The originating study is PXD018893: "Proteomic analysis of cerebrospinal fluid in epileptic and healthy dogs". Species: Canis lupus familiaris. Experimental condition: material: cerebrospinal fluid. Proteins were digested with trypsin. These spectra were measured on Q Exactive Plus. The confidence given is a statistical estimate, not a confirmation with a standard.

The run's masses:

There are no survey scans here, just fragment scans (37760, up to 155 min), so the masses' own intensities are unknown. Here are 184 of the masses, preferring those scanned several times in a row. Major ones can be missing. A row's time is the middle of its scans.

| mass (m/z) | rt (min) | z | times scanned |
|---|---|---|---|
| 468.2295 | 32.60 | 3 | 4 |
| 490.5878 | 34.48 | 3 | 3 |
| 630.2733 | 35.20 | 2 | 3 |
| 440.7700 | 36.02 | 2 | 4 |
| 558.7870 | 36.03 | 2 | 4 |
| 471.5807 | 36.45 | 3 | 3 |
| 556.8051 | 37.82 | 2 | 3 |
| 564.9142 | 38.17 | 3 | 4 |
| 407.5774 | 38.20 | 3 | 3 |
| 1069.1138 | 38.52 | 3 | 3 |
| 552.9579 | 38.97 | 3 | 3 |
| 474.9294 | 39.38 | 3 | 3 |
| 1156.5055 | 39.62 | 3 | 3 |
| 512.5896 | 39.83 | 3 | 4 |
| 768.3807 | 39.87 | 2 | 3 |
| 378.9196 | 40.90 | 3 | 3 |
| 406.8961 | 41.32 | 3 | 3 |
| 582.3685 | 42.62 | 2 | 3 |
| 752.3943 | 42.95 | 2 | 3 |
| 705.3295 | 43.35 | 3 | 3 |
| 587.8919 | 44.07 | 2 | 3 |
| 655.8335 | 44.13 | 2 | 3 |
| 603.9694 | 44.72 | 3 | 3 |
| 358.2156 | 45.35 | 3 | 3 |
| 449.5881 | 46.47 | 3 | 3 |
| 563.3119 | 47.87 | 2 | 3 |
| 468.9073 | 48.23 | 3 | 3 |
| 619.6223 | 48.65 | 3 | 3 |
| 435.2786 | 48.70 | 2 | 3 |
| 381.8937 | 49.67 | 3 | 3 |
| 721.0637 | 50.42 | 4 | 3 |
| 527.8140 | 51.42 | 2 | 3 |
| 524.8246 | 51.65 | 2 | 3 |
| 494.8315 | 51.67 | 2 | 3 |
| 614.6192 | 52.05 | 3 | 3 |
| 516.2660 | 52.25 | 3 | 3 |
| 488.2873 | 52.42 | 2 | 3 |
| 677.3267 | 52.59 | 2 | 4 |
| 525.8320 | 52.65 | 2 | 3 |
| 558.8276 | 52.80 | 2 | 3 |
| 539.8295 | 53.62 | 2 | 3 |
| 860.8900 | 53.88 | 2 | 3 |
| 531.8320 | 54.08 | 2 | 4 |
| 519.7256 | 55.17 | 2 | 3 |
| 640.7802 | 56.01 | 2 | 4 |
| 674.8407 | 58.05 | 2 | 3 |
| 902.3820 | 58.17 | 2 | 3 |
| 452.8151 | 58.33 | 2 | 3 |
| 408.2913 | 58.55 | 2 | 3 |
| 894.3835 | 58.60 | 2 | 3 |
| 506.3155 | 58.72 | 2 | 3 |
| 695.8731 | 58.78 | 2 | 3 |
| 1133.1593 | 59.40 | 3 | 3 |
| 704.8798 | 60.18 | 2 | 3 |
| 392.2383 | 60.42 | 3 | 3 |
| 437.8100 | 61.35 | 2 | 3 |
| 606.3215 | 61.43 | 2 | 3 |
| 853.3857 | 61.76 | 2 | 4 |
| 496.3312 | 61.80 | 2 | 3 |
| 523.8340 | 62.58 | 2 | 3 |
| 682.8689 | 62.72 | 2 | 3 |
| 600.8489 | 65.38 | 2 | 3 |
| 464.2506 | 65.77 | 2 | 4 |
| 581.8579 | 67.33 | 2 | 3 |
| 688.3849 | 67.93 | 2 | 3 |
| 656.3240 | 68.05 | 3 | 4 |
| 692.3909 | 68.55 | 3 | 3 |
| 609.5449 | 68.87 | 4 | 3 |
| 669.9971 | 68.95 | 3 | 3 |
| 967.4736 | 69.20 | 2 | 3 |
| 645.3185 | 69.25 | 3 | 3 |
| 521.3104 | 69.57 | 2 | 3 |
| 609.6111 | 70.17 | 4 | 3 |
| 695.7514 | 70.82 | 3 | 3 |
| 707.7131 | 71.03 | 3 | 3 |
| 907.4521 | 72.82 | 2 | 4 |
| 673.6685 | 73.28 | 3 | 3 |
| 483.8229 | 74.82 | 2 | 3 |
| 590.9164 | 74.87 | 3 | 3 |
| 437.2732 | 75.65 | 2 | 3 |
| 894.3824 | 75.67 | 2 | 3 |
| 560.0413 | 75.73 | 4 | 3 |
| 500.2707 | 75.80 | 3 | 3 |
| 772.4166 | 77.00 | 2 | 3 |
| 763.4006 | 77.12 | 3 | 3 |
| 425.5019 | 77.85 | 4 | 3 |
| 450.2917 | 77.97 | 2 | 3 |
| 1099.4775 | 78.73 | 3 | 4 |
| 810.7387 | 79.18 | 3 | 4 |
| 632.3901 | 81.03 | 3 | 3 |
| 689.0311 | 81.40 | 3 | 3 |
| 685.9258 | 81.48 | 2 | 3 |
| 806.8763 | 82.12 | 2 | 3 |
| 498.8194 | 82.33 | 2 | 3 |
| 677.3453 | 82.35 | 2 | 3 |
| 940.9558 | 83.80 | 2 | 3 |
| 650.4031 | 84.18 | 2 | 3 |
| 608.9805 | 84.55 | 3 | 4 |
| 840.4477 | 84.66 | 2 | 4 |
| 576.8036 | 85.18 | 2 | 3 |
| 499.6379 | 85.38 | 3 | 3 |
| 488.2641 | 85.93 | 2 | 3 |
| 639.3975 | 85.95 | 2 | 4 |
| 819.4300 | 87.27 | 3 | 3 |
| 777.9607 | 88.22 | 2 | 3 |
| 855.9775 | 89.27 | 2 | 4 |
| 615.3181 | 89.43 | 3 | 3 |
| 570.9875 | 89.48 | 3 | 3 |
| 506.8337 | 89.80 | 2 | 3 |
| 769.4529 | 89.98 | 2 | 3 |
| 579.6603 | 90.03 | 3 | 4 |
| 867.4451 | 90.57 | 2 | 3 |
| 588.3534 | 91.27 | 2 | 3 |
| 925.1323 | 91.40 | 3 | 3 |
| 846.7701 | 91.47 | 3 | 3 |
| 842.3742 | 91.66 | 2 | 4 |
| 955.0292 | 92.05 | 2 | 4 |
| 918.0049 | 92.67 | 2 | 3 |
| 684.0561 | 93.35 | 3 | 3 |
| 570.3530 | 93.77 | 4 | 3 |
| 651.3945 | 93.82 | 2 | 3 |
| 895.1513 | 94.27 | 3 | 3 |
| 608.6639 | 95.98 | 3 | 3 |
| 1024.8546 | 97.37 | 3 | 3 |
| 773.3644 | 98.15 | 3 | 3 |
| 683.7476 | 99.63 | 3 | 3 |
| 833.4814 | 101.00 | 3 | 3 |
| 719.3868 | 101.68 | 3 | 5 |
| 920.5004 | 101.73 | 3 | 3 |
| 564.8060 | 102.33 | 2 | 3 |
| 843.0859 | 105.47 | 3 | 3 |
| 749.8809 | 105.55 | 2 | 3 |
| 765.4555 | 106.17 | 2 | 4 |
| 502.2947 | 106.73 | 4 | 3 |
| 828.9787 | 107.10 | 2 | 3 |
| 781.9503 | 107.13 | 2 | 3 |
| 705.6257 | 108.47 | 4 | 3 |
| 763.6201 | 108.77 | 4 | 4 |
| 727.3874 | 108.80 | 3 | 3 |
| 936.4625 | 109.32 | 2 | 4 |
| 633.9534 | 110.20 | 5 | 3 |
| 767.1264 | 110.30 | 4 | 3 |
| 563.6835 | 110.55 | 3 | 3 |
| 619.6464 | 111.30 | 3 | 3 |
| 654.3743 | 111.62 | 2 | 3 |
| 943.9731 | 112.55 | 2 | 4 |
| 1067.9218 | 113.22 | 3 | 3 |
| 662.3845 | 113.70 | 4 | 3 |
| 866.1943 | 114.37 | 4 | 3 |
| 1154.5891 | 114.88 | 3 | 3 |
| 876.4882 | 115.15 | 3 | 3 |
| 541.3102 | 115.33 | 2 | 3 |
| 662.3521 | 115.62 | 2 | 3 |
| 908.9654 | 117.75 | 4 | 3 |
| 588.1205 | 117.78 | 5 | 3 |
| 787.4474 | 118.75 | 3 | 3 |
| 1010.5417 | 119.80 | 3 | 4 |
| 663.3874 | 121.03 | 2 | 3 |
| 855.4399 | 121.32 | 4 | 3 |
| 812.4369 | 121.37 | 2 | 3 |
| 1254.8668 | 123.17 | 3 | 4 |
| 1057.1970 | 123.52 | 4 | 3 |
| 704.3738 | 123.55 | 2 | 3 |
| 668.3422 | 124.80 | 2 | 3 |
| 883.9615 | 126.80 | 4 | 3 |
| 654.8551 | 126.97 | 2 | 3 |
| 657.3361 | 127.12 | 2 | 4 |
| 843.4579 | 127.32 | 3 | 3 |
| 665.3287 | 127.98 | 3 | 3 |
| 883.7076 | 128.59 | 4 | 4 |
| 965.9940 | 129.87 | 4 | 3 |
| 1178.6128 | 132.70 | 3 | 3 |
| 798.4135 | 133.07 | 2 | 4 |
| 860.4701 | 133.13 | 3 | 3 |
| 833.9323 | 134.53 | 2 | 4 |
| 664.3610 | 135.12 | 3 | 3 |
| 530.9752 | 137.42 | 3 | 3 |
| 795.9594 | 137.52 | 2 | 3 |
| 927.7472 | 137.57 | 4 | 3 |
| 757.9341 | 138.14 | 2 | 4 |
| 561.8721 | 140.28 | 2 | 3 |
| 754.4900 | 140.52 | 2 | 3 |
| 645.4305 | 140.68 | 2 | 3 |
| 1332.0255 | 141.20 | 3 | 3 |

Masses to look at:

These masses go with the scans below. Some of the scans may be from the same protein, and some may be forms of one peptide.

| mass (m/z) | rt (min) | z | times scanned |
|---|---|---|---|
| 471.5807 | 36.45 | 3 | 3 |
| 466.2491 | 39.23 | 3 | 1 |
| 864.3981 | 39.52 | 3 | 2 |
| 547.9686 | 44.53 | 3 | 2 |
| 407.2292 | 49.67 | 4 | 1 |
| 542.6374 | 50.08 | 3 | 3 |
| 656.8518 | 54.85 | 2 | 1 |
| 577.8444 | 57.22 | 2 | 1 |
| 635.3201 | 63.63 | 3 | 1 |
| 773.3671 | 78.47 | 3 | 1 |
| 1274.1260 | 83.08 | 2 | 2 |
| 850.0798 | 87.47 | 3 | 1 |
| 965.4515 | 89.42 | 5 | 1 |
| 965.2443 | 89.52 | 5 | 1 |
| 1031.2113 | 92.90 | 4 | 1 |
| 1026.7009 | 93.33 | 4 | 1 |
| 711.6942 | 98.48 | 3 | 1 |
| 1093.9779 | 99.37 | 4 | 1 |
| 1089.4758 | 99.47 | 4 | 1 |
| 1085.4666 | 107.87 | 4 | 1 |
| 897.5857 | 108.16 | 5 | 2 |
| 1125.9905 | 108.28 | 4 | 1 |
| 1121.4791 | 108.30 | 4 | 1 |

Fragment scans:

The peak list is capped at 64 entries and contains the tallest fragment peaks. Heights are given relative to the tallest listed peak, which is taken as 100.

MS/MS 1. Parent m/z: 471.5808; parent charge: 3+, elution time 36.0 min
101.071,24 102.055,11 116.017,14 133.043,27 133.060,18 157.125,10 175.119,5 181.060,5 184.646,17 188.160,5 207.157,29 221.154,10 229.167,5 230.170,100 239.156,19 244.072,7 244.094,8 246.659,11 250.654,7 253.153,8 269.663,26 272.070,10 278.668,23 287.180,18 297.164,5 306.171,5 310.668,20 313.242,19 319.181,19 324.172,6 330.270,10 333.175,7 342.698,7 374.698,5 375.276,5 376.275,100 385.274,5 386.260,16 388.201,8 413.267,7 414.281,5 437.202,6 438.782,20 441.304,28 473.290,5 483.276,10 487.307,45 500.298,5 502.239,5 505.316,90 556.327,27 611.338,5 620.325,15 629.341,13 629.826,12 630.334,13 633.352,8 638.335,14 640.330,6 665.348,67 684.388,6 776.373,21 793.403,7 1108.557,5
Interpreted peaks:
376.28 y1
505.32 y2
665.35 y3
333.18 y3^2
793.40 y4
633.35 y6^2
253.15 b2^2
620.33 b3
310.67 b3^2
374.70 b4^2
487.31 y2-18
324.17 y3-18^2
776.37 y4-17
388.20 y4-18^2
441.30 b2-64
556.33 b3-64
684.39 b4-64
101.07 Q immonium
102.06 E immonium
133.04 C(cam) immonium
230.17 intact tag
Matches:
1. M[+15.9949]K[+229.1629]DQC[+57.0215]EK[+229.1629] (prob. 99%)
From: Clusterin (CLU, P25473)

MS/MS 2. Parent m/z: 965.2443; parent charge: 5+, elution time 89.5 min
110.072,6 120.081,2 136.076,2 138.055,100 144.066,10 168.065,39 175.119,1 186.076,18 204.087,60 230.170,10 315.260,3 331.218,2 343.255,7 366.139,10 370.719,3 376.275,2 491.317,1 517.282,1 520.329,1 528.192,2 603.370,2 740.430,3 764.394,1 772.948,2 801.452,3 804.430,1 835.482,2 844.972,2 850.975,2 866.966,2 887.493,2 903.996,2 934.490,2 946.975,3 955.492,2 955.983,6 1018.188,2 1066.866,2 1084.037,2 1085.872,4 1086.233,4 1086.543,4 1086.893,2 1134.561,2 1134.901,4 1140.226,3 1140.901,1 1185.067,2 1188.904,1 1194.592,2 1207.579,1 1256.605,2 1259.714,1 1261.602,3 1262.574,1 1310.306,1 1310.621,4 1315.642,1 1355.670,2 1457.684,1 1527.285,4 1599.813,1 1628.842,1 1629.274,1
Interpreted peaks:
376.28 y1
343.26 b1
603.37 b3
740.43 b4
370.72 b4^2
887.49 b5
315.26 a1
138.06 HexNAc fragment
144.07 HexNAc fragment
168.07 HexNAc-2H2O
186.08 HexNAc-H2O
204.09 HexNAc
366.14 HexHexNAc
528.19 Hex2HexNAc
1018.19 Y1^3
1066.87 Y1+Fuc^3
1085.87 Y2^3
1134.56 Y2+Fuc^3
110.07 H immonium
120.08 F immonium
136.08 Y immonium
230.17 intact tag
1134.90 Y2+Fuc^3+i
Matches:
1. [+229.1629]-IPYHFPIEFPEEDN[+1971.7189]RTVC[+57.0215]K[+229.1629] at M+1 (prob. 90%)
From: Clusterin (CLU, P25473)

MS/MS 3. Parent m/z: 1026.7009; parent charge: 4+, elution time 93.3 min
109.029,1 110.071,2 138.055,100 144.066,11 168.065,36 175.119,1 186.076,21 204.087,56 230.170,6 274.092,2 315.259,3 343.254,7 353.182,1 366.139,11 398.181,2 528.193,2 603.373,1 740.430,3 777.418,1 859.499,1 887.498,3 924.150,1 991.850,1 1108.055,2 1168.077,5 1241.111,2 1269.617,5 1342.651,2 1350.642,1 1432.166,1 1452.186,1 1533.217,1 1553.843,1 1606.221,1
Interpreted peaks:
175.12 y1
343.25 b1
603.37 b3
740.43 b4
887.50 b5
315.26 a1
859.50 a5
138.06 HexNAc fragment
144.07 HexNAc fragment
168.07 HexNAc-2H2O
186.08 HexNAc-H2O
204.09 HexNAc
366.14 HexHexNAc
528.19 Hex2HexNAc
1168.08 Y1^2
1241.11 Y1+Fuc^2
1269.62 Y2^2
1342.65 Y2+Fuc^2
1350.64 Y3^2
398.18 internal-PYH
110.07 H immonium
230.17 intact tag
Matches:
1. [+229.1629]-IPYHFPIEFPEEDN[+1971.7189]R (prob. 90%)
From: Clusterin (CLU, P25473)

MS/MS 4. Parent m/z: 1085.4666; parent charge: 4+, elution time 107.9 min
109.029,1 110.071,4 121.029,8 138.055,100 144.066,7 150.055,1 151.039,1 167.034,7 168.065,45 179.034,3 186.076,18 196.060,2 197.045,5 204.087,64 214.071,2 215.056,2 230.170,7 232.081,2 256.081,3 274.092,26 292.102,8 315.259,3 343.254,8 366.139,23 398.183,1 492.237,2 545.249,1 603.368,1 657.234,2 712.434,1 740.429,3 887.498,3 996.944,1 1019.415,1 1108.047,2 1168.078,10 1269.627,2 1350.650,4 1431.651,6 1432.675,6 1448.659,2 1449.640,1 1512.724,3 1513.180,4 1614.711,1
Interpreted peaks:
343.25 b1
603.37 b3
740.43 b4
887.50 b5
315.26 a1
712.43 a4
138.06 HexNAc fragment
144.07 HexNAc fragment
168.07 HexNAc-2H2O
186.08 HexNAc-H2O
204.09 HexNAc
274.09 NeuAc-H2O
292.10 NeuAc
366.14 HexHexNAc
657.23 HexHexNAcNeuAc
1168.08 Y1^2
1269.63 Y2^2
1350.65 Y3^2
1431.65 Y4^2
1512.72 Y5^2
398.18 internal-PYH
545.25 internal-PYHF
110.07 H immonium
230.17 intact tag
Matches:
1. [+229.1629]-IPYHFPIEFPEEDN[+2204.7724]R at M+2 (prob. 90%)
From: Clusterin (CLU, P25473)

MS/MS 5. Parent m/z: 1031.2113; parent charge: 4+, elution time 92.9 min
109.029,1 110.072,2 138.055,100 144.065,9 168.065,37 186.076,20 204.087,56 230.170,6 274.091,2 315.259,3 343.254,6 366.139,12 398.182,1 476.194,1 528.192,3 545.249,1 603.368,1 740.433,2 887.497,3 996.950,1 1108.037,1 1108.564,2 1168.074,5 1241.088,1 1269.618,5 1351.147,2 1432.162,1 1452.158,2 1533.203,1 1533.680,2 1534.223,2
Interpreted peaks:
343.25 b1
603.37 b3
740.43 b4
887.50 b5
315.26 a1
138.06 HexNAc fragment
144.07 HexNAc fragment
168.07 HexNAc-2H2O
186.08 HexNAc-H2O
204.09 HexNAc
366.14 HexHexNAc
528.19 Hex2HexNAc
1168.07 Y1^2
1269.62 Y2^2
398.18 internal-PYH
545.25 internal-PYHF
110.07 H immonium
230.17 intact tag
Matches:
1. [+229.1629]-IPYHFPIEFPEEDNR plus an N-glycan near 1988 Da; its composition is open, taking the precursor as the M+2 isotope peak (prob. 90%)
From: Clusterin (CLU, P25473)

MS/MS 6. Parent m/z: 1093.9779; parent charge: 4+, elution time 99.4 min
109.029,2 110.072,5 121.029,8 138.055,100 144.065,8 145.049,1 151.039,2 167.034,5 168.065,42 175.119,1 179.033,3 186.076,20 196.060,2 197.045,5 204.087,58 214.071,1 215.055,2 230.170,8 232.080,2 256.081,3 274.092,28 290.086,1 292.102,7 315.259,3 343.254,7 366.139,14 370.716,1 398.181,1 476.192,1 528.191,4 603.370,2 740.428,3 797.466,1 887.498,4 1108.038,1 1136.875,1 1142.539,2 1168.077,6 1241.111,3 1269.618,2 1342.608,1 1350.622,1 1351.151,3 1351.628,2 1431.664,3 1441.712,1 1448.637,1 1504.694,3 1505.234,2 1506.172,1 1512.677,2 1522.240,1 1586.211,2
Interpreted peaks:
175.12 y1
343.25 b1
603.37 b3
740.43 b4
370.72 b4^2
887.50 b5
1512.68 y12-17
315.26 a1
138.06 HexNAc fragment
144.07 HexNAc fragment
168.07 HexNAc-2H2O
186.08 HexNAc-H2O
204.09 HexNAc
366.14 HexHexNAc
528.19 Hex2HexNAc
1168.08 Y1^2
1241.11 Y1+Fuc^2
1269.62 Y2^2
1431.66 Y4^2
398.18 internal-PYH
110.07 H immonium
230.17 intact tag
Matches:
1. [+229.1629]-IPYHFPIEFPEEDNR with an N-glycan of about 2239 Da, composition not settled, taking the precursor as the M+2 isotope peak (prob. 90%)
From: Clusterin (CLU, P25473)

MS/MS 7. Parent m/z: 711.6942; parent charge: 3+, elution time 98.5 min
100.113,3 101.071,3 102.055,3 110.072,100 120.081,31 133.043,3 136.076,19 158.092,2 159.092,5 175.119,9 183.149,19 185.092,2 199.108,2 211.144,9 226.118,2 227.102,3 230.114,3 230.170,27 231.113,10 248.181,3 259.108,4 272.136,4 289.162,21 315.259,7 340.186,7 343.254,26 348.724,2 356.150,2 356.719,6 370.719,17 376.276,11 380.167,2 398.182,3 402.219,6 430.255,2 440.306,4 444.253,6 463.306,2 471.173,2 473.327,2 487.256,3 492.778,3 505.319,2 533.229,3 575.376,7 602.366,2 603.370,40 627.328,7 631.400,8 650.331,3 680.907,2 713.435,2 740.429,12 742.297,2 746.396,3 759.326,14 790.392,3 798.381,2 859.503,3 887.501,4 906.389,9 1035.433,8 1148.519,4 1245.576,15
Interpreted peaks:
175.12 y1
289.16 y2
533.23 y4
759.33 y6
380.17 y6^2
906.39 y7
1035.43 y8
1148.52 y9
1245.58 y10
343.25 b1
440.31 b2
603.37 b3
740.43 b4
370.72 b4^2
887.50 b5
444.25 b5^2
492.78 b6^2
158.09 y1-17
272.14 y2-17
742.30 y6-17
315.26 a1
575.38 a3
859.50 a5
183.15 internal-PI-28
199.11 internal-PE-28
211.14 internal-PI
227.10 internal-PE
340.19 internal-PIE
398.18 internal-PYH
471.17 internal-PEED
487.26 internal-FPIE
102.06 E immonium
110.07 H immonium
120.08 F immonium
136.08 Y immonium
230.17 intact tag
Matches:
1. [+229.1629]-IPYHFPIEFPEEDNR at M+1 (prob. 99%)
From: Clusterin (CLU, P25473)

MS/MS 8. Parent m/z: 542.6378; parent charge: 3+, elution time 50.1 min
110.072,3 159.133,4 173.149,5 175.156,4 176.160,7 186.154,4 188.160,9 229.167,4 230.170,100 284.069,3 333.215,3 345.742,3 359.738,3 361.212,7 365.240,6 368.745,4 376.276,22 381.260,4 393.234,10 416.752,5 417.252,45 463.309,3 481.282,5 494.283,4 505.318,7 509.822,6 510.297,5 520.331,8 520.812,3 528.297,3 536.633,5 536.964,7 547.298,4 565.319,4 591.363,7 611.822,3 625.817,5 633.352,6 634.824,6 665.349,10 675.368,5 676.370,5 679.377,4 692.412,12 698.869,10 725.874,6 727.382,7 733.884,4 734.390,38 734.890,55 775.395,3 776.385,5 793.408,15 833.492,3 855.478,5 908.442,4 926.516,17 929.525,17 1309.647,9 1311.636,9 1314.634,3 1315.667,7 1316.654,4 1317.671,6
Relative to scan 1, the neutral mass is about 213.17 Da heavier. Shared peaks include that scan's y1, y2, y3, y4 and y6^2. Moved by the same mass, divided by the ion's charge: that scan's b2^2 to 359.74, b3 to 833.49, b3^2 to 417.25, b4^2 to 481.28.
Interpreted peaks:
376.28 y1
505.32 y2
665.35 y3
793.41 y4
908.44 y5
633.35 y6^2
361.21 b1
359.74 b2^2
833.49 b3
417.25 b3^2
481.28 b4^2
625.82 b6^2
775.40 y4-18
776.39 y4-17
333.22 a1
536.63 parent-18^3
536.96 parent-17^3
230.17 intact tag
Matches:
1. [+229.1629]-MK[+229.1629]DQC[+57.0215]EK[+229.1629] (prob. 99%)
From: Clusterin (CLU, P25473)

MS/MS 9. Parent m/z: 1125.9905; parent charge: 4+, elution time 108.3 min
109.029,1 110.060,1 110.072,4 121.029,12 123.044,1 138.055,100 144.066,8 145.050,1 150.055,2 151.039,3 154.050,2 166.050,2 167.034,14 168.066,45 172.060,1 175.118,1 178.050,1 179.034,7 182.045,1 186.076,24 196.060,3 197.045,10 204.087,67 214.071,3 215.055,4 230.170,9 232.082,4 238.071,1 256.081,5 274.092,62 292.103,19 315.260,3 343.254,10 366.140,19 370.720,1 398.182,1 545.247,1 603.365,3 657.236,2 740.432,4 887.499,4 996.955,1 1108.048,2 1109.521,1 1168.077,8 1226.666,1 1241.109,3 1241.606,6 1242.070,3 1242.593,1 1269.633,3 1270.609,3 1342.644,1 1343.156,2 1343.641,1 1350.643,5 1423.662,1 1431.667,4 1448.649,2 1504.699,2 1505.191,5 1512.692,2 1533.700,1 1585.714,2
Interpreted peaks:
175.12 y1
343.25 b1
603.37 b3
740.43 b4
370.72 b4^2
887.50 b5
1226.67 b8
1512.69 y12-17
315.26 a1
138.06 HexNAc fragment
144.07 HexNAc fragment
168.07 HexNAc-2H2O
186.08 HexNAc-H2O
204.09 HexNAc
274.09 NeuAc-H2O
292.10 NeuAc
366.14 HexHexNAc
657.24 HexHexNAcNeuAc
1168.08 Y1^2
1241.11 Y1+Fuc^2
1269.63 Y2^2
1342.64 Y2+Fuc^2
1350.64 Y3^2
1431.67 Y4^2
398.18 internal-PYH
545.25 internal-PYHF
110.07 H immonium
230.17 intact tag
1241.61 Y1+Fuc^2+i
1343.16 Y2+Fuc^2+i
Matches:
1. [+229.1629]-IPYHFPIEFPEEDNR with an N-glycan of about 2368 Da, composition not settled, taking the precursor as the M+1 isotope peak (prob. 90%)
From: Clusterin (CLU, P25473)

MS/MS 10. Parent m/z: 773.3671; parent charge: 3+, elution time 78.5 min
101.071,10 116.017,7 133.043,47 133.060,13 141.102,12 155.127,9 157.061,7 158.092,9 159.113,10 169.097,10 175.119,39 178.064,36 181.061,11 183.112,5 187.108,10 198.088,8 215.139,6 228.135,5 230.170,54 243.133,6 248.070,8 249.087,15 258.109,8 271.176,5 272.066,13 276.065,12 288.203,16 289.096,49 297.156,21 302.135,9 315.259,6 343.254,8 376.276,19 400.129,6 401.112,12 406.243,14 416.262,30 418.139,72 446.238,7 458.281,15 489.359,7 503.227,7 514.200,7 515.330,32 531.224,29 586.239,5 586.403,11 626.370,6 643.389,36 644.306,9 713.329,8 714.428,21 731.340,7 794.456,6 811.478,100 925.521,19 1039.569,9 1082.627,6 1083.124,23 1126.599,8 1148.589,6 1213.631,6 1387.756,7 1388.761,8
Interpreted peaks:
175.12 y1
288.20 y2
416.26 y3
515.33 y4
643.39 y5
714.43 y6
811.48 y7
406.24 y7^2
925.52 y8
1039.57 y9
1126.60 y10
1213.63 y11
289.10 b2
418.14 b3
531.22 b4
644.31 b5
731.34 b6
158.09 y1-17
271.18 y2-17
794.46 y7-17
400.13 b3-18
401.11 b3-17
514.20 b4-17
713.33 b6-18
133.04 a1
503.23 a4
141.10 internal-PA-28
159.11 internal-SV-28
169.10 internal-PA
187.11 internal-SV
215.14 internal-EI-28
228.14 internal-QV
243.13 internal-EI
248.07 internal-C[+57.0215]S
258.11 internal-QE
276.07 internal-DC[+57.0215]
297.16 internal-PAQ
302.14 internal-SVD
101.07 Q immonium
Matches:
1. C[+57.0215]QEILSVDC[+57.0215]SSNNPAQVQLR (prob. 99%)
From: Clusterin (CLU, P25473)

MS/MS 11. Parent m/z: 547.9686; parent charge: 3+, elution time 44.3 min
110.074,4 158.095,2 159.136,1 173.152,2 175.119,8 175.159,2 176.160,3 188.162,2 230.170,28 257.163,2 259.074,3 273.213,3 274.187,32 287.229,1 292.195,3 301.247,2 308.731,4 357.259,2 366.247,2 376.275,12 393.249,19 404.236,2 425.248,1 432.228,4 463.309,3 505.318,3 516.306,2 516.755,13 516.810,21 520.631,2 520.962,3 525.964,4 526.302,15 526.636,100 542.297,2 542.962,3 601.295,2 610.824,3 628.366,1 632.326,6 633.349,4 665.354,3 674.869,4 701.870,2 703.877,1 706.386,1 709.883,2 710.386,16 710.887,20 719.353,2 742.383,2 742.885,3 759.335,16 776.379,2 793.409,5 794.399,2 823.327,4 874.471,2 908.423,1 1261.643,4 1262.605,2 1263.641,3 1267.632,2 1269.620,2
Relative to scan 1, this peptide measures about 229.16 Da heavier. Recurring here: scan 1's y1, y2, y3, y4 and y6^2. Shifted by that mass, divided by the ion's charge: that scan's b3^2 to 425.25.
Interpreted peaks:
376.28 y1
505.32 y2
665.35 y3
793.41 y4
633.35 y6^2
425.25 b3^2
776.38 y4-17
526.64 parent-64^3
542.30 parent-17^3
230.17 intact tag
Matches:
1. [+229.1629]-M[+15.9949]K[+229.1629]DQC[+57.0215]EK[+229.1629] (prob. 90%)
From: Clusterin (CLU, P25473)

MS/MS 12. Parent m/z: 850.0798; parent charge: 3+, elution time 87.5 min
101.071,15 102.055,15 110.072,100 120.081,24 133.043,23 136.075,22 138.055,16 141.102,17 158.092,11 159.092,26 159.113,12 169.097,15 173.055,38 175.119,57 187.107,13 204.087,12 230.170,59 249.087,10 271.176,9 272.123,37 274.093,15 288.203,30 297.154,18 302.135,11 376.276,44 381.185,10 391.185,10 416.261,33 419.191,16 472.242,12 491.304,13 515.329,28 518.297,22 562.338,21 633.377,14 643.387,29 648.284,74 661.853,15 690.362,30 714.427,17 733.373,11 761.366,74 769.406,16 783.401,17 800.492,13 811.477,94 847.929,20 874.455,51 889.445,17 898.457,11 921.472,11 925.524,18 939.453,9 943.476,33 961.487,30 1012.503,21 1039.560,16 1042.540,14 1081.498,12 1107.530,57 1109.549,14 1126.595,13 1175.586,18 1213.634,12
Compared with scan 10, this peptide measures about 230.14 Da heavier. Shared peaks include that scan's y4, y5, y6, y7, y8, y9, y10 and y11. Shifted by that mass: that scan's b3 to 648.28, b4 to 761.37, b5 to 874.46, b6 to 961.49.
Interpreted peaks:
175.12 y1
288.20 y2
416.26 y3
515.33 y4
643.39 y5
714.43 y6
811.48 y7
925.52 y8
1039.56 y9
1126.60 y10
1213.63 y11
648.28 b3
761.37 b4
874.46 b5
961.49 b6
1175.59 b8
158.09 y1-17
271.18 y2-17
943.48 b6-18
1042.54 b7-18
733.37 a4
141.10 internal-PA-28
159.11 internal-SV-28
169.10 internal-PA
187.11 internal-SV
297.15 internal-PAQ
302.14 internal-SVD
101.07 Q immonium
102.06 E immonium
133.04 C(cam) immonium
230.17 intact tag
Matches:
1. [+229.1629]-C[+57.0215]Q[+0.9840]EILSVDC[+57.0215]SSNNPAQVQLR (prob. 98%)
From: Clusterin (CLU, P25473)

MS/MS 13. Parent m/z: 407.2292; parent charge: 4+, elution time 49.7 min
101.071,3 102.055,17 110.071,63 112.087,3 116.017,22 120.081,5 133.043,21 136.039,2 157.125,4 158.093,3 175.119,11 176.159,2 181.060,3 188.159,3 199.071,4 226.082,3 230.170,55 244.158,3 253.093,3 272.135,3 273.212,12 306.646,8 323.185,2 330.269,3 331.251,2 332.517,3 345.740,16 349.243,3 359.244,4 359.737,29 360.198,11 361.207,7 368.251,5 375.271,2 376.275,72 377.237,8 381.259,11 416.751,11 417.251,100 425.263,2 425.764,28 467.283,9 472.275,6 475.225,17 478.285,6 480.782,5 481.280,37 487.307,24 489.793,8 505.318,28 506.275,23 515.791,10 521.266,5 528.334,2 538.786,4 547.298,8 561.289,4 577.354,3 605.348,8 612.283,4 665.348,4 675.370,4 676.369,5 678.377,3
Same neutral mass as scan 8, in a different charge state and at about the same time. Shared peaks include that scan's b1, b2^2, b3^2, b4^2, y1, y2 and y3.
Interpreted peaks:
376.28 y1
505.32 y2
665.35 y3
361.21 b1
359.74 b2^2
417.25 b3^2
481.28 b4^2
561.29 b5^2
487.31 y2-18
244.16 y2-18^2
472.28 b4-18^2
101.07 Q immonium
102.06 E immonium
133.04 C(cam) immonium
230.17 intact tag
Matches:
1. [+229.1629]-MK[+229.1629]DQC[+57.0215]EK[+229.1629] (prob. 99%)
From: Clusterin (CLU, P25473)
Looks chimeric with: [+229.1629]-FEVHDANR/3 at m/z 406.21, with y1 175.12, y3 360.20, y4 475.23, b3 605.35, y5 612.28

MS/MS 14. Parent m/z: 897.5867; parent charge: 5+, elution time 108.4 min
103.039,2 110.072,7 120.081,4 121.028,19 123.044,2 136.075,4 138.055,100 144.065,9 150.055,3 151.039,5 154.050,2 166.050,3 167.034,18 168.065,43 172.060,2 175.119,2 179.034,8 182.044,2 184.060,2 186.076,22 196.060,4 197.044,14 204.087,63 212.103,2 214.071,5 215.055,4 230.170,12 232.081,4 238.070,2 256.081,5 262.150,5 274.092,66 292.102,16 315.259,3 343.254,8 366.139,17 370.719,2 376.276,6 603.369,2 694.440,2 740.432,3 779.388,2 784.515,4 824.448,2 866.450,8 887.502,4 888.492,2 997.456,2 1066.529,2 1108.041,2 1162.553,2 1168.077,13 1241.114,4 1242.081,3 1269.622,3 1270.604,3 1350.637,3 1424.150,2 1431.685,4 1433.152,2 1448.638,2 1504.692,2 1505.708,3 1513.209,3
Interpreted peaks:
175.12 y1
343.25 b1
603.37 b3
740.43 b4
370.72 b4^2
887.50 b5
315.26 a1
138.06 HexNAc fragment
144.07 HexNAc fragment
168.07 HexNAc-2H2O
186.08 HexNAc-H2O
204.09 HexNAc
274.09 NeuAc-H2O
292.10 NeuAc
366.14 HexHexNAc
1066.53 Y0^2
1168.08 Y1^2
1241.11 Y1+Fuc^2
1269.62 Y2^2
1350.64 Y3^2
1431.69 Y4^2
110.07 H immonium
120.08 F immonium
136.08 Y immonium
230.17 intact tag
Matches:
1. [+229.1629]-IPYHFPIEFPEEDN[+2350.8304]R at M+1 (prob. 90%)
From: Clusterin (CLU, P25473)

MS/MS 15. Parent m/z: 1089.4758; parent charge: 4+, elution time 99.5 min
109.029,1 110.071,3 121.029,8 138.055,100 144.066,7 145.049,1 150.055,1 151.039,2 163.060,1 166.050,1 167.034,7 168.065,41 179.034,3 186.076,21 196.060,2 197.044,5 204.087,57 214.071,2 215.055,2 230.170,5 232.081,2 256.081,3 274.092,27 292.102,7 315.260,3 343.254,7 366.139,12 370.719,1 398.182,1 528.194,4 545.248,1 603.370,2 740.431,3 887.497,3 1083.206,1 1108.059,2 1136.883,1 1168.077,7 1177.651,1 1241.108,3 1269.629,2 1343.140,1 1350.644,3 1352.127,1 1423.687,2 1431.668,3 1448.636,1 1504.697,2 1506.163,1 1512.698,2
Interpreted peaks:
343.25 b1
603.37 b3
740.43 b4
370.72 b4^2
887.50 b5
315.26 a1
138.06 HexNAc fragment
144.07 HexNAc fragment
168.07 HexNAc-2H2O
186.08 HexNAc-H2O
204.09 HexNAc
274.09 NeuAc-H2O
292.10 NeuAc
366.14 HexHexNAc
528.19 Hex2HexNAc
1168.08 Y1^2
1241.11 Y1+Fuc^2
1350.64 Y3^2
1431.67 Y4^2
398.18 internal-PYH
545.25 internal-PYHF
110.07 H immonium
230.17 intact tag
Matches:
1. [+229.1629]-IPYHFPIEFPEEDN[+2221.7878]R at M+1 (prob. 90%)
From: Clusterin (CLU, P25473)

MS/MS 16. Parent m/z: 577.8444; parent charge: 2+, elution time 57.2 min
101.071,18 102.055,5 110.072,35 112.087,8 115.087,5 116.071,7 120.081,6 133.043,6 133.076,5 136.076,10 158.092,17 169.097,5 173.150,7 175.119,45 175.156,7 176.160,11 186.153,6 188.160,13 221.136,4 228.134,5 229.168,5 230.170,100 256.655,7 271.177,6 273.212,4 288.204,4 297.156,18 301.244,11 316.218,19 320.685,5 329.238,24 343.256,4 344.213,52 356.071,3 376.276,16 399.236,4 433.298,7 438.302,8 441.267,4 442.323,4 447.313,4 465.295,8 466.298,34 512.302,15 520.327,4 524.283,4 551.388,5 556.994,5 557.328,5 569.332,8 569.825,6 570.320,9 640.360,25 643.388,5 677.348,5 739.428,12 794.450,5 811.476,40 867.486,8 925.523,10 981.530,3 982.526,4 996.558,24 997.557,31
Against scan 10, this peptide measures about 1163.41 Da lighter. The peaks in common include scan 10's y1, y2, y5 and y7.
Interpreted peaks:
175.12 y1
288.20 y2
643.39 y5
811.48 y7
344.21 b1
441.27 b2
512.30 b3
640.36 b4
739.43 b5
867.49 b6
158.09 y1-17
271.18 y2-17
399.24 y3-17
794.45 y7-17
316.22 a1
569.33 parent-17^2
297.16 internal-PAQ
524.28 internal-PAQVQ
101.07 Q immonium
112.09 R-17 immonium
230.17 intact tag
Matches:
1. [+229.1629]-NPAQVQLR (prob. 99%)
From: Clusterin (CLU, P25473)

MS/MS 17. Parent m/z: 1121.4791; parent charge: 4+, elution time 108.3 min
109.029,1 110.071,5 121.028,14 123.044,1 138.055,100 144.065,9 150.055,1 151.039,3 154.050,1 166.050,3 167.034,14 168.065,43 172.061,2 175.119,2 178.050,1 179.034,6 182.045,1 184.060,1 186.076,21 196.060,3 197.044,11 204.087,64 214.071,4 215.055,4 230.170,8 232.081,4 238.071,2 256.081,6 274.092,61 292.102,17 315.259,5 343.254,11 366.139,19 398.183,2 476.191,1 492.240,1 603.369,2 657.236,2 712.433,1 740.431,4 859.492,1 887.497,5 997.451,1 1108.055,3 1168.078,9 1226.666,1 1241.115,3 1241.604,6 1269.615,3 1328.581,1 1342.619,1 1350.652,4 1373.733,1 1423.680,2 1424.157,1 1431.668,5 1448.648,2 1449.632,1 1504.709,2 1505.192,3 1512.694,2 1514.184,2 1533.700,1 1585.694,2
Interpreted peaks:
175.12 y1
343.25 b1
603.37 b3
740.43 b4
887.50 b5
1226.67 b8
1373.73 b9
315.26 a1
712.43 a4
138.06 HexNAc fragment
144.07 HexNAc fragment
168.07 HexNAc-2H2O
186.08 HexNAc-H2O
204.09 HexNAc
274.09 NeuAc-H2O
292.10 NeuAc
366.14 HexHexNAc
657.24 HexHexNAcNeuAc
1168.08 Y1^2
1269.62 Y2^2
1350.65 Y3^2
1431.67 Y4^2
398.18 internal-PYH
110.07 H immonium
230.17 intact tag
Matches:
1. [+229.1629]-IPYHFPIEFPEEDN[+2350.8304]R (prob. 90%)
From: Clusterin (CLU, P25473)

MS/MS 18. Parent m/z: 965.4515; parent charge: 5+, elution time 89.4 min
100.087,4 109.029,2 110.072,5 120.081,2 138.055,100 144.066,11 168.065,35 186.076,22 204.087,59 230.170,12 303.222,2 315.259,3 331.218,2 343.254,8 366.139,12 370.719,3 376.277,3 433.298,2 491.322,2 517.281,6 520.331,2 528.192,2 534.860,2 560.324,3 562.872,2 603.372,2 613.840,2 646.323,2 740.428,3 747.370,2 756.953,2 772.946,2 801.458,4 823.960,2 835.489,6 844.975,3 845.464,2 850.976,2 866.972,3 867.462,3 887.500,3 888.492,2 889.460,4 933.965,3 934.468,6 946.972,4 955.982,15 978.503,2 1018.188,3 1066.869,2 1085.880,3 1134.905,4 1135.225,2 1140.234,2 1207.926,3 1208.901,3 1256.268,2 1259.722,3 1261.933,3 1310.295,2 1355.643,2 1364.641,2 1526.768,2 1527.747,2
Interpreted peaks:
376.28 y1
343.25 b1
603.37 b3
740.43 b4
370.72 b4^2
887.50 b5
613.84 b8^2
315.26 a1
138.06 HexNAc fragment
144.07 HexNAc fragment
168.07 HexNAc-2H2O
186.08 HexNAc-H2O
204.09 HexNAc
366.14 HexHexNAc
528.19 Hex2HexNAc
1018.19 Y1^3
1066.87 Y1+Fuc^3
1085.88 Y2^3
1526.77 Y1^2
110.07 H immonium
120.08 F immonium
230.17 intact tag
Matches:
1. [+229.1629]-IPYHFPIEFPEEDN[+1971.7189]RTVC[+57.0215]K[+229.1629] at M+2 (prob. 90%)
From: Clusterin (CLU, P25473)

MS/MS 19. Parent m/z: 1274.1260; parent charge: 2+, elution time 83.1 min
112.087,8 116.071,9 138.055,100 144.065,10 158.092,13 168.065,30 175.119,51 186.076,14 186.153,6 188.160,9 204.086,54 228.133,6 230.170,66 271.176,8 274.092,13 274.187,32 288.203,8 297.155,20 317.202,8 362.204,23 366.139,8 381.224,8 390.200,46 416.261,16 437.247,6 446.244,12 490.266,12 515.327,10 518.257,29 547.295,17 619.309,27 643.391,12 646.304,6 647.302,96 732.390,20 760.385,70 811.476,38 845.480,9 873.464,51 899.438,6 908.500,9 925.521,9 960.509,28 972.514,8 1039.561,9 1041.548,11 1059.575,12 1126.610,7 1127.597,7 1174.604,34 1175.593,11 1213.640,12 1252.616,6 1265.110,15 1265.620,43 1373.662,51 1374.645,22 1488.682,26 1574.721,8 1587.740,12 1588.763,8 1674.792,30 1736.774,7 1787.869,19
Relative to scan 10, the neutral mass is about 229.16 Da heavier. Recurring here: that scan's y3, y4, y5, y7, y8, y9, y10 and y11. Shifted by that mass: scan 10's b2 to 518.26, b3 to 647.30, b4 to 760.39, b5 to 873.46, b6 to 960.51.
Interpreted peaks:
175.12 y1
288.20 y2
416.26 y3
515.33 y4
643.39 y5
811.48 y7
925.52 y8
1039.56 y9
1126.61 y10
1213.64 y11
1373.66 y12
1488.68 y13
1587.74 y14
1674.79 y15
1787.87 y16
390.20 b1
518.26 b2
647.30 b3
760.39 b4
873.46 b5
960.51 b6
1059.58 b7
1174.60 b8
1736.77 b13
158.09 y1-17
271.18 y2-17
908.50 y8-17
1041.55 b7-18
362.20 a1
490.27 a2
619.31 a3
732.39 a4
845.48 a5
1265.11 parent-18^2
1265.62 parent-17^2
228.13 internal-QV
297.16 internal-PAQ
112.09 R-17 immonium
230.17 intact tag
Matches:
1. [+229.1629]-C[+57.0215]QEILSVDC[+57.0215]SSNNPAQVQLR (prob. 99%)
From: Clusterin (CLU, P25473)

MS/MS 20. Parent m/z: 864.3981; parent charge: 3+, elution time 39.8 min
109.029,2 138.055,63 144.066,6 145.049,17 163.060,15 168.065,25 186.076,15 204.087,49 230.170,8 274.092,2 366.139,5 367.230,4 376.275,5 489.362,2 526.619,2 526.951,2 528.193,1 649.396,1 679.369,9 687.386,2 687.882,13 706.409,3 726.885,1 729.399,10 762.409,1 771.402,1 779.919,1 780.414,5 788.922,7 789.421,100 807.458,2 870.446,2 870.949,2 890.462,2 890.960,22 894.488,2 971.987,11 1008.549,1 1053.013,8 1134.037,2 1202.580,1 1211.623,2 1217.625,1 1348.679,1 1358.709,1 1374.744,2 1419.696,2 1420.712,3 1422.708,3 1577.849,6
Interpreted peaks:
376.28 y1
489.36 y2
649.40 y3
706.41 y4
807.46 y5
894.49 y6
1008.55 y7
367.23 b1
138.06 HexNAc fragment
144.07 HexNAc fragment
168.07 HexNAc-2H2O
186.08 HexNAc-H2O
204.09 HexNAc
366.14 HexHexNAc
526.62 Y1^3
528.19 Hex2HexNAc
687.88 Y0^2
789.42 Y1^2
890.96 Y2^2
971.99 Y3^2
1053.01 Y4^2
1134.04 Y5^2
1374.74 Y0
1577.85 Y1
230.17 intact tag
526.95 Y1^3+i
Matches:
1. [+229.1629]-HN[+1216.4229]STGC[+57.0215]LK[+229.1629] (prob. 90%)
From: Clusterin (CLU, P25473)

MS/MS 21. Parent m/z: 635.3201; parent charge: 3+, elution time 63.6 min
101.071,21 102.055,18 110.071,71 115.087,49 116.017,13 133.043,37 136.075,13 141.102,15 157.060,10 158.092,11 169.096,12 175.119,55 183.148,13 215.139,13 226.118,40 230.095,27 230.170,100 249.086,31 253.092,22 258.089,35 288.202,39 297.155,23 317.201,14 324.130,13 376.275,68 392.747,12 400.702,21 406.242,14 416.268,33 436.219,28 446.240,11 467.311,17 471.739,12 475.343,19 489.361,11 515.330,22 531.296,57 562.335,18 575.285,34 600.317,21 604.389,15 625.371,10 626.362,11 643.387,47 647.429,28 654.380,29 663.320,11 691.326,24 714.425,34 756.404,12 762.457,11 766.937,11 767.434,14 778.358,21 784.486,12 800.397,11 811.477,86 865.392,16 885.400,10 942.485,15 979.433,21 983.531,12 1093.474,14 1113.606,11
Compared with scan 10, this peptide measures about 414.14 Da lighter. The peaks in common include that scan's y1, y2, y4, y5, y6, y7 and y7^2. Moved by the same mass: that scan's b6 to 317.20 (b1 here).
Interpreted peaks:
175.12 y1
288.20 y2
515.33 y4
643.39 y5
714.43 y6
811.48 y7
406.24 y7^2
317.20 b1
416.27 b2
531.30 b3
691.33 b4
778.36 b5
865.39 b6
979.43 b7
1093.47 b8
158.09 y1-17
626.36 y5-17
297.16 internal-PAQ
101.07 Q immonium
133.04 C(cam) immonium
230.17 intact tag
Matches:
1. [+229.1629]-SVDC[+57.0215]SSNNPAQVQLR (prob. 99%)
From: Clusterin (CLU, P25473)

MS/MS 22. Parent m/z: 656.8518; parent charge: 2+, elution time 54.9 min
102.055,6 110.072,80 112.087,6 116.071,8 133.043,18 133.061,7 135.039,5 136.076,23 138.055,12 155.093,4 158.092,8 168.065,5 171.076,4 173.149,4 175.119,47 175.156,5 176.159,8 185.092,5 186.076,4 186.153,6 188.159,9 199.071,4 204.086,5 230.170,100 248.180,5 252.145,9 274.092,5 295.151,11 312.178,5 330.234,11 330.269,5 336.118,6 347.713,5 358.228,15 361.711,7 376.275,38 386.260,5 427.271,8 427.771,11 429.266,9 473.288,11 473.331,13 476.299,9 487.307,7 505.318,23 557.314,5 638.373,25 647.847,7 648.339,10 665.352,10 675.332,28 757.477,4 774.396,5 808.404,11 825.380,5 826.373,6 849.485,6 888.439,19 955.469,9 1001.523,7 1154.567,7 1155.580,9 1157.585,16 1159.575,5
Interpreted peaks:
175.12 y1
312.18 y2
638.37 y5
955.47 y8
358.23 b1
429.27 b2
675.33 b4
774.40 b5
888.44 b6
1001.52 b7
158.09 y1-17
295.15 y2-17
330.23 a1
647.85 parent-18^2
648.34 parent-17^2
110.07 H immonium
112.09 R-17 immonium
230.17 intact tag
Matches:
1. [+229.1629]-QAMDVNLHR (prob. 99%)
From: Clusterin (CLU, P25473)

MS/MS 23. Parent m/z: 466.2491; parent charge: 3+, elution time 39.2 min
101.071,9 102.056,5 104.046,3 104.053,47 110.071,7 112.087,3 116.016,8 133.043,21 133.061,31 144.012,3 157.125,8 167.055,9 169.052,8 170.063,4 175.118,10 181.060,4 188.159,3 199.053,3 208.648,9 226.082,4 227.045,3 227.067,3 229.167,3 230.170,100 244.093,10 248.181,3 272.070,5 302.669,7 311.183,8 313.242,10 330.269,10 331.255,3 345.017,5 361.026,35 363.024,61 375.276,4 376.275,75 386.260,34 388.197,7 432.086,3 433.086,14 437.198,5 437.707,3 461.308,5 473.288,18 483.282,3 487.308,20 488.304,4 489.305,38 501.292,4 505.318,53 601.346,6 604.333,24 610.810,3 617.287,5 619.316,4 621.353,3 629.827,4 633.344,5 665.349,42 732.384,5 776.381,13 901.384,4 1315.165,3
Against scan 13, the neutral mass is about 229.16 Da lighter. Recurring here: scan 13's y1, y2 and y3. Moved by the same mass, divided by the ion's charge: that scan's b3^2 to 302.67.
Interpreted peaks:
376.28 y1
505.32 y2
665.35 y3
633.34 y6^2
489.31 b2
604.33 b3
302.67 b3^2
732.38 b4
487.31 y2-18
776.38 y4-17
388.20 y4-18^2
437.71 b5-18^2
461.31 a2
601.35 internal-K[+229.1629]DQ
101.07 Q immonium
102.06 E immonium
104.05 M immonium
133.04 C(cam) immonium
230.17 intact tag
Matches:
1. MK[+229.1629]DQC[+57.0215]EK[+229.1629] (prob. 99%)
From: Clusterin (CLU, P25473)

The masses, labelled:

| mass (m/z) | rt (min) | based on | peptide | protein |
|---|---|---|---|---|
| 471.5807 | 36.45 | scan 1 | M[+15.9949]K[+229.1629]DQC[+57.0215]EK[+229.1629] | CLU |
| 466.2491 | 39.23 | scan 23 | MK[+229.1629]DQC[+57.0215]EK[+229.1629] | CLU |
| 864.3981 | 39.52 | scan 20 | [+229.1629]-HN[+1216.4229]STGC[+57.0215]LK[+229.1629] | CLU |
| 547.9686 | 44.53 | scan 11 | [+229.1629]-M[+15.9949]K[+229.1629]DQC[+57.0215]EK[+229.1629] | CLU |
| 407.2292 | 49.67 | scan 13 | [+229.1629]-MK[+229.1629]DQC[+57.0215]EK[+229.1629] | CLU |
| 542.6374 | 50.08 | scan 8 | [+229.1629]-MK[+229.1629]DQC[+57.0215]EK[+229.1629] | CLU |
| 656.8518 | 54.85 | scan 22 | [+229.1629]-QAMDVNLHR | CLU |
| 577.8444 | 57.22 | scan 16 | [+229.1629]-NPAQVQLR | CLU |
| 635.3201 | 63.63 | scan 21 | [+229.1629]-SVDC[+57.0215]SSNNPAQVQLR | CLU |
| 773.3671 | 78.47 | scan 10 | C[+57.0215]QEILSVDC[+57.0215]SSNNPAQVQLR | CLU |
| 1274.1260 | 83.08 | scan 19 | [+229.1629]-C[+57.0215]QEILSVDC[+57.0215]SSNNPAQVQLR | CLU |
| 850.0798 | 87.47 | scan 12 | [+229.1629]-C[+57.0215]Q[+0.9840]EILSVDC[+57.0215]SSNNPAQVQLR | CLU |
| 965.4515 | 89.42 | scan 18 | [+229.1629]-IPYHFPIEFPEEDN[+1971.7189]RTVC[+57.0215]K[+229.1629] at M+2 | CLU |
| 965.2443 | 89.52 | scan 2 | [+229.1629]-IPYHFPIEFPEEDN[+1971.7189]RTVC[+57.0215]K[+229.1629] at M+1 | CLU |
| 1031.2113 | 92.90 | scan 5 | [+229.1629]-IPYHFPIEFPEEDNR carrying about 1988 Da of N-glycan of unsettled composition, taking the precursor as the M+2 isotope peak | CLU |
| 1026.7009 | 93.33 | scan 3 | [+229.1629]-IPYHFPIEFPEEDN[+1971.7189]R | CLU |
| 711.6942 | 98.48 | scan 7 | [+229.1629]-IPYHFPIEFPEEDNR at M+1 | CLU |
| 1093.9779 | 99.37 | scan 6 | [+229.1629]-IPYHFPIEFPEEDNR, glycosylated (about 2239 Da of glycan, composition uncertain), taking the precursor as the M+2 isotope peak | CLU |
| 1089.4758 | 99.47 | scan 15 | [+229.1629]-IPYHFPIEFPEEDN[+2221.7878]R at M+1 | CLU |
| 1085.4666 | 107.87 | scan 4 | [+229.1629]-IPYHFPIEFPEEDN[+2204.7724]R at M+2 | CLU |
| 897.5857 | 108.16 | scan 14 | [+229.1629]-IPYHFPIEFPEEDN[+2350.8304]R at M+1 | CLU |
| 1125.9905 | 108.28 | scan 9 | [+229.1629]-IPYHFPIEFPEEDNR plus an N-glycan near 2368 Da; its composition is open, taking the precursor as the M+1 isotope peak | CLU |
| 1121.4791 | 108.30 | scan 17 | [+229.1629]-IPYHFPIEFPEEDN[+2350.8304]R | CLU |

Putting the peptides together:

- Scans 1, 2, 3, 4, 5, 6, 7, 8, 9, 10, 11, 12, 13, 14, 15, 16, 17, 18, 19, 20, 21, 22 and 23: 8 peptides of Clusterin (CLU, P25473). These scans cover residues 255-282 and 286-320 of its 445 residues.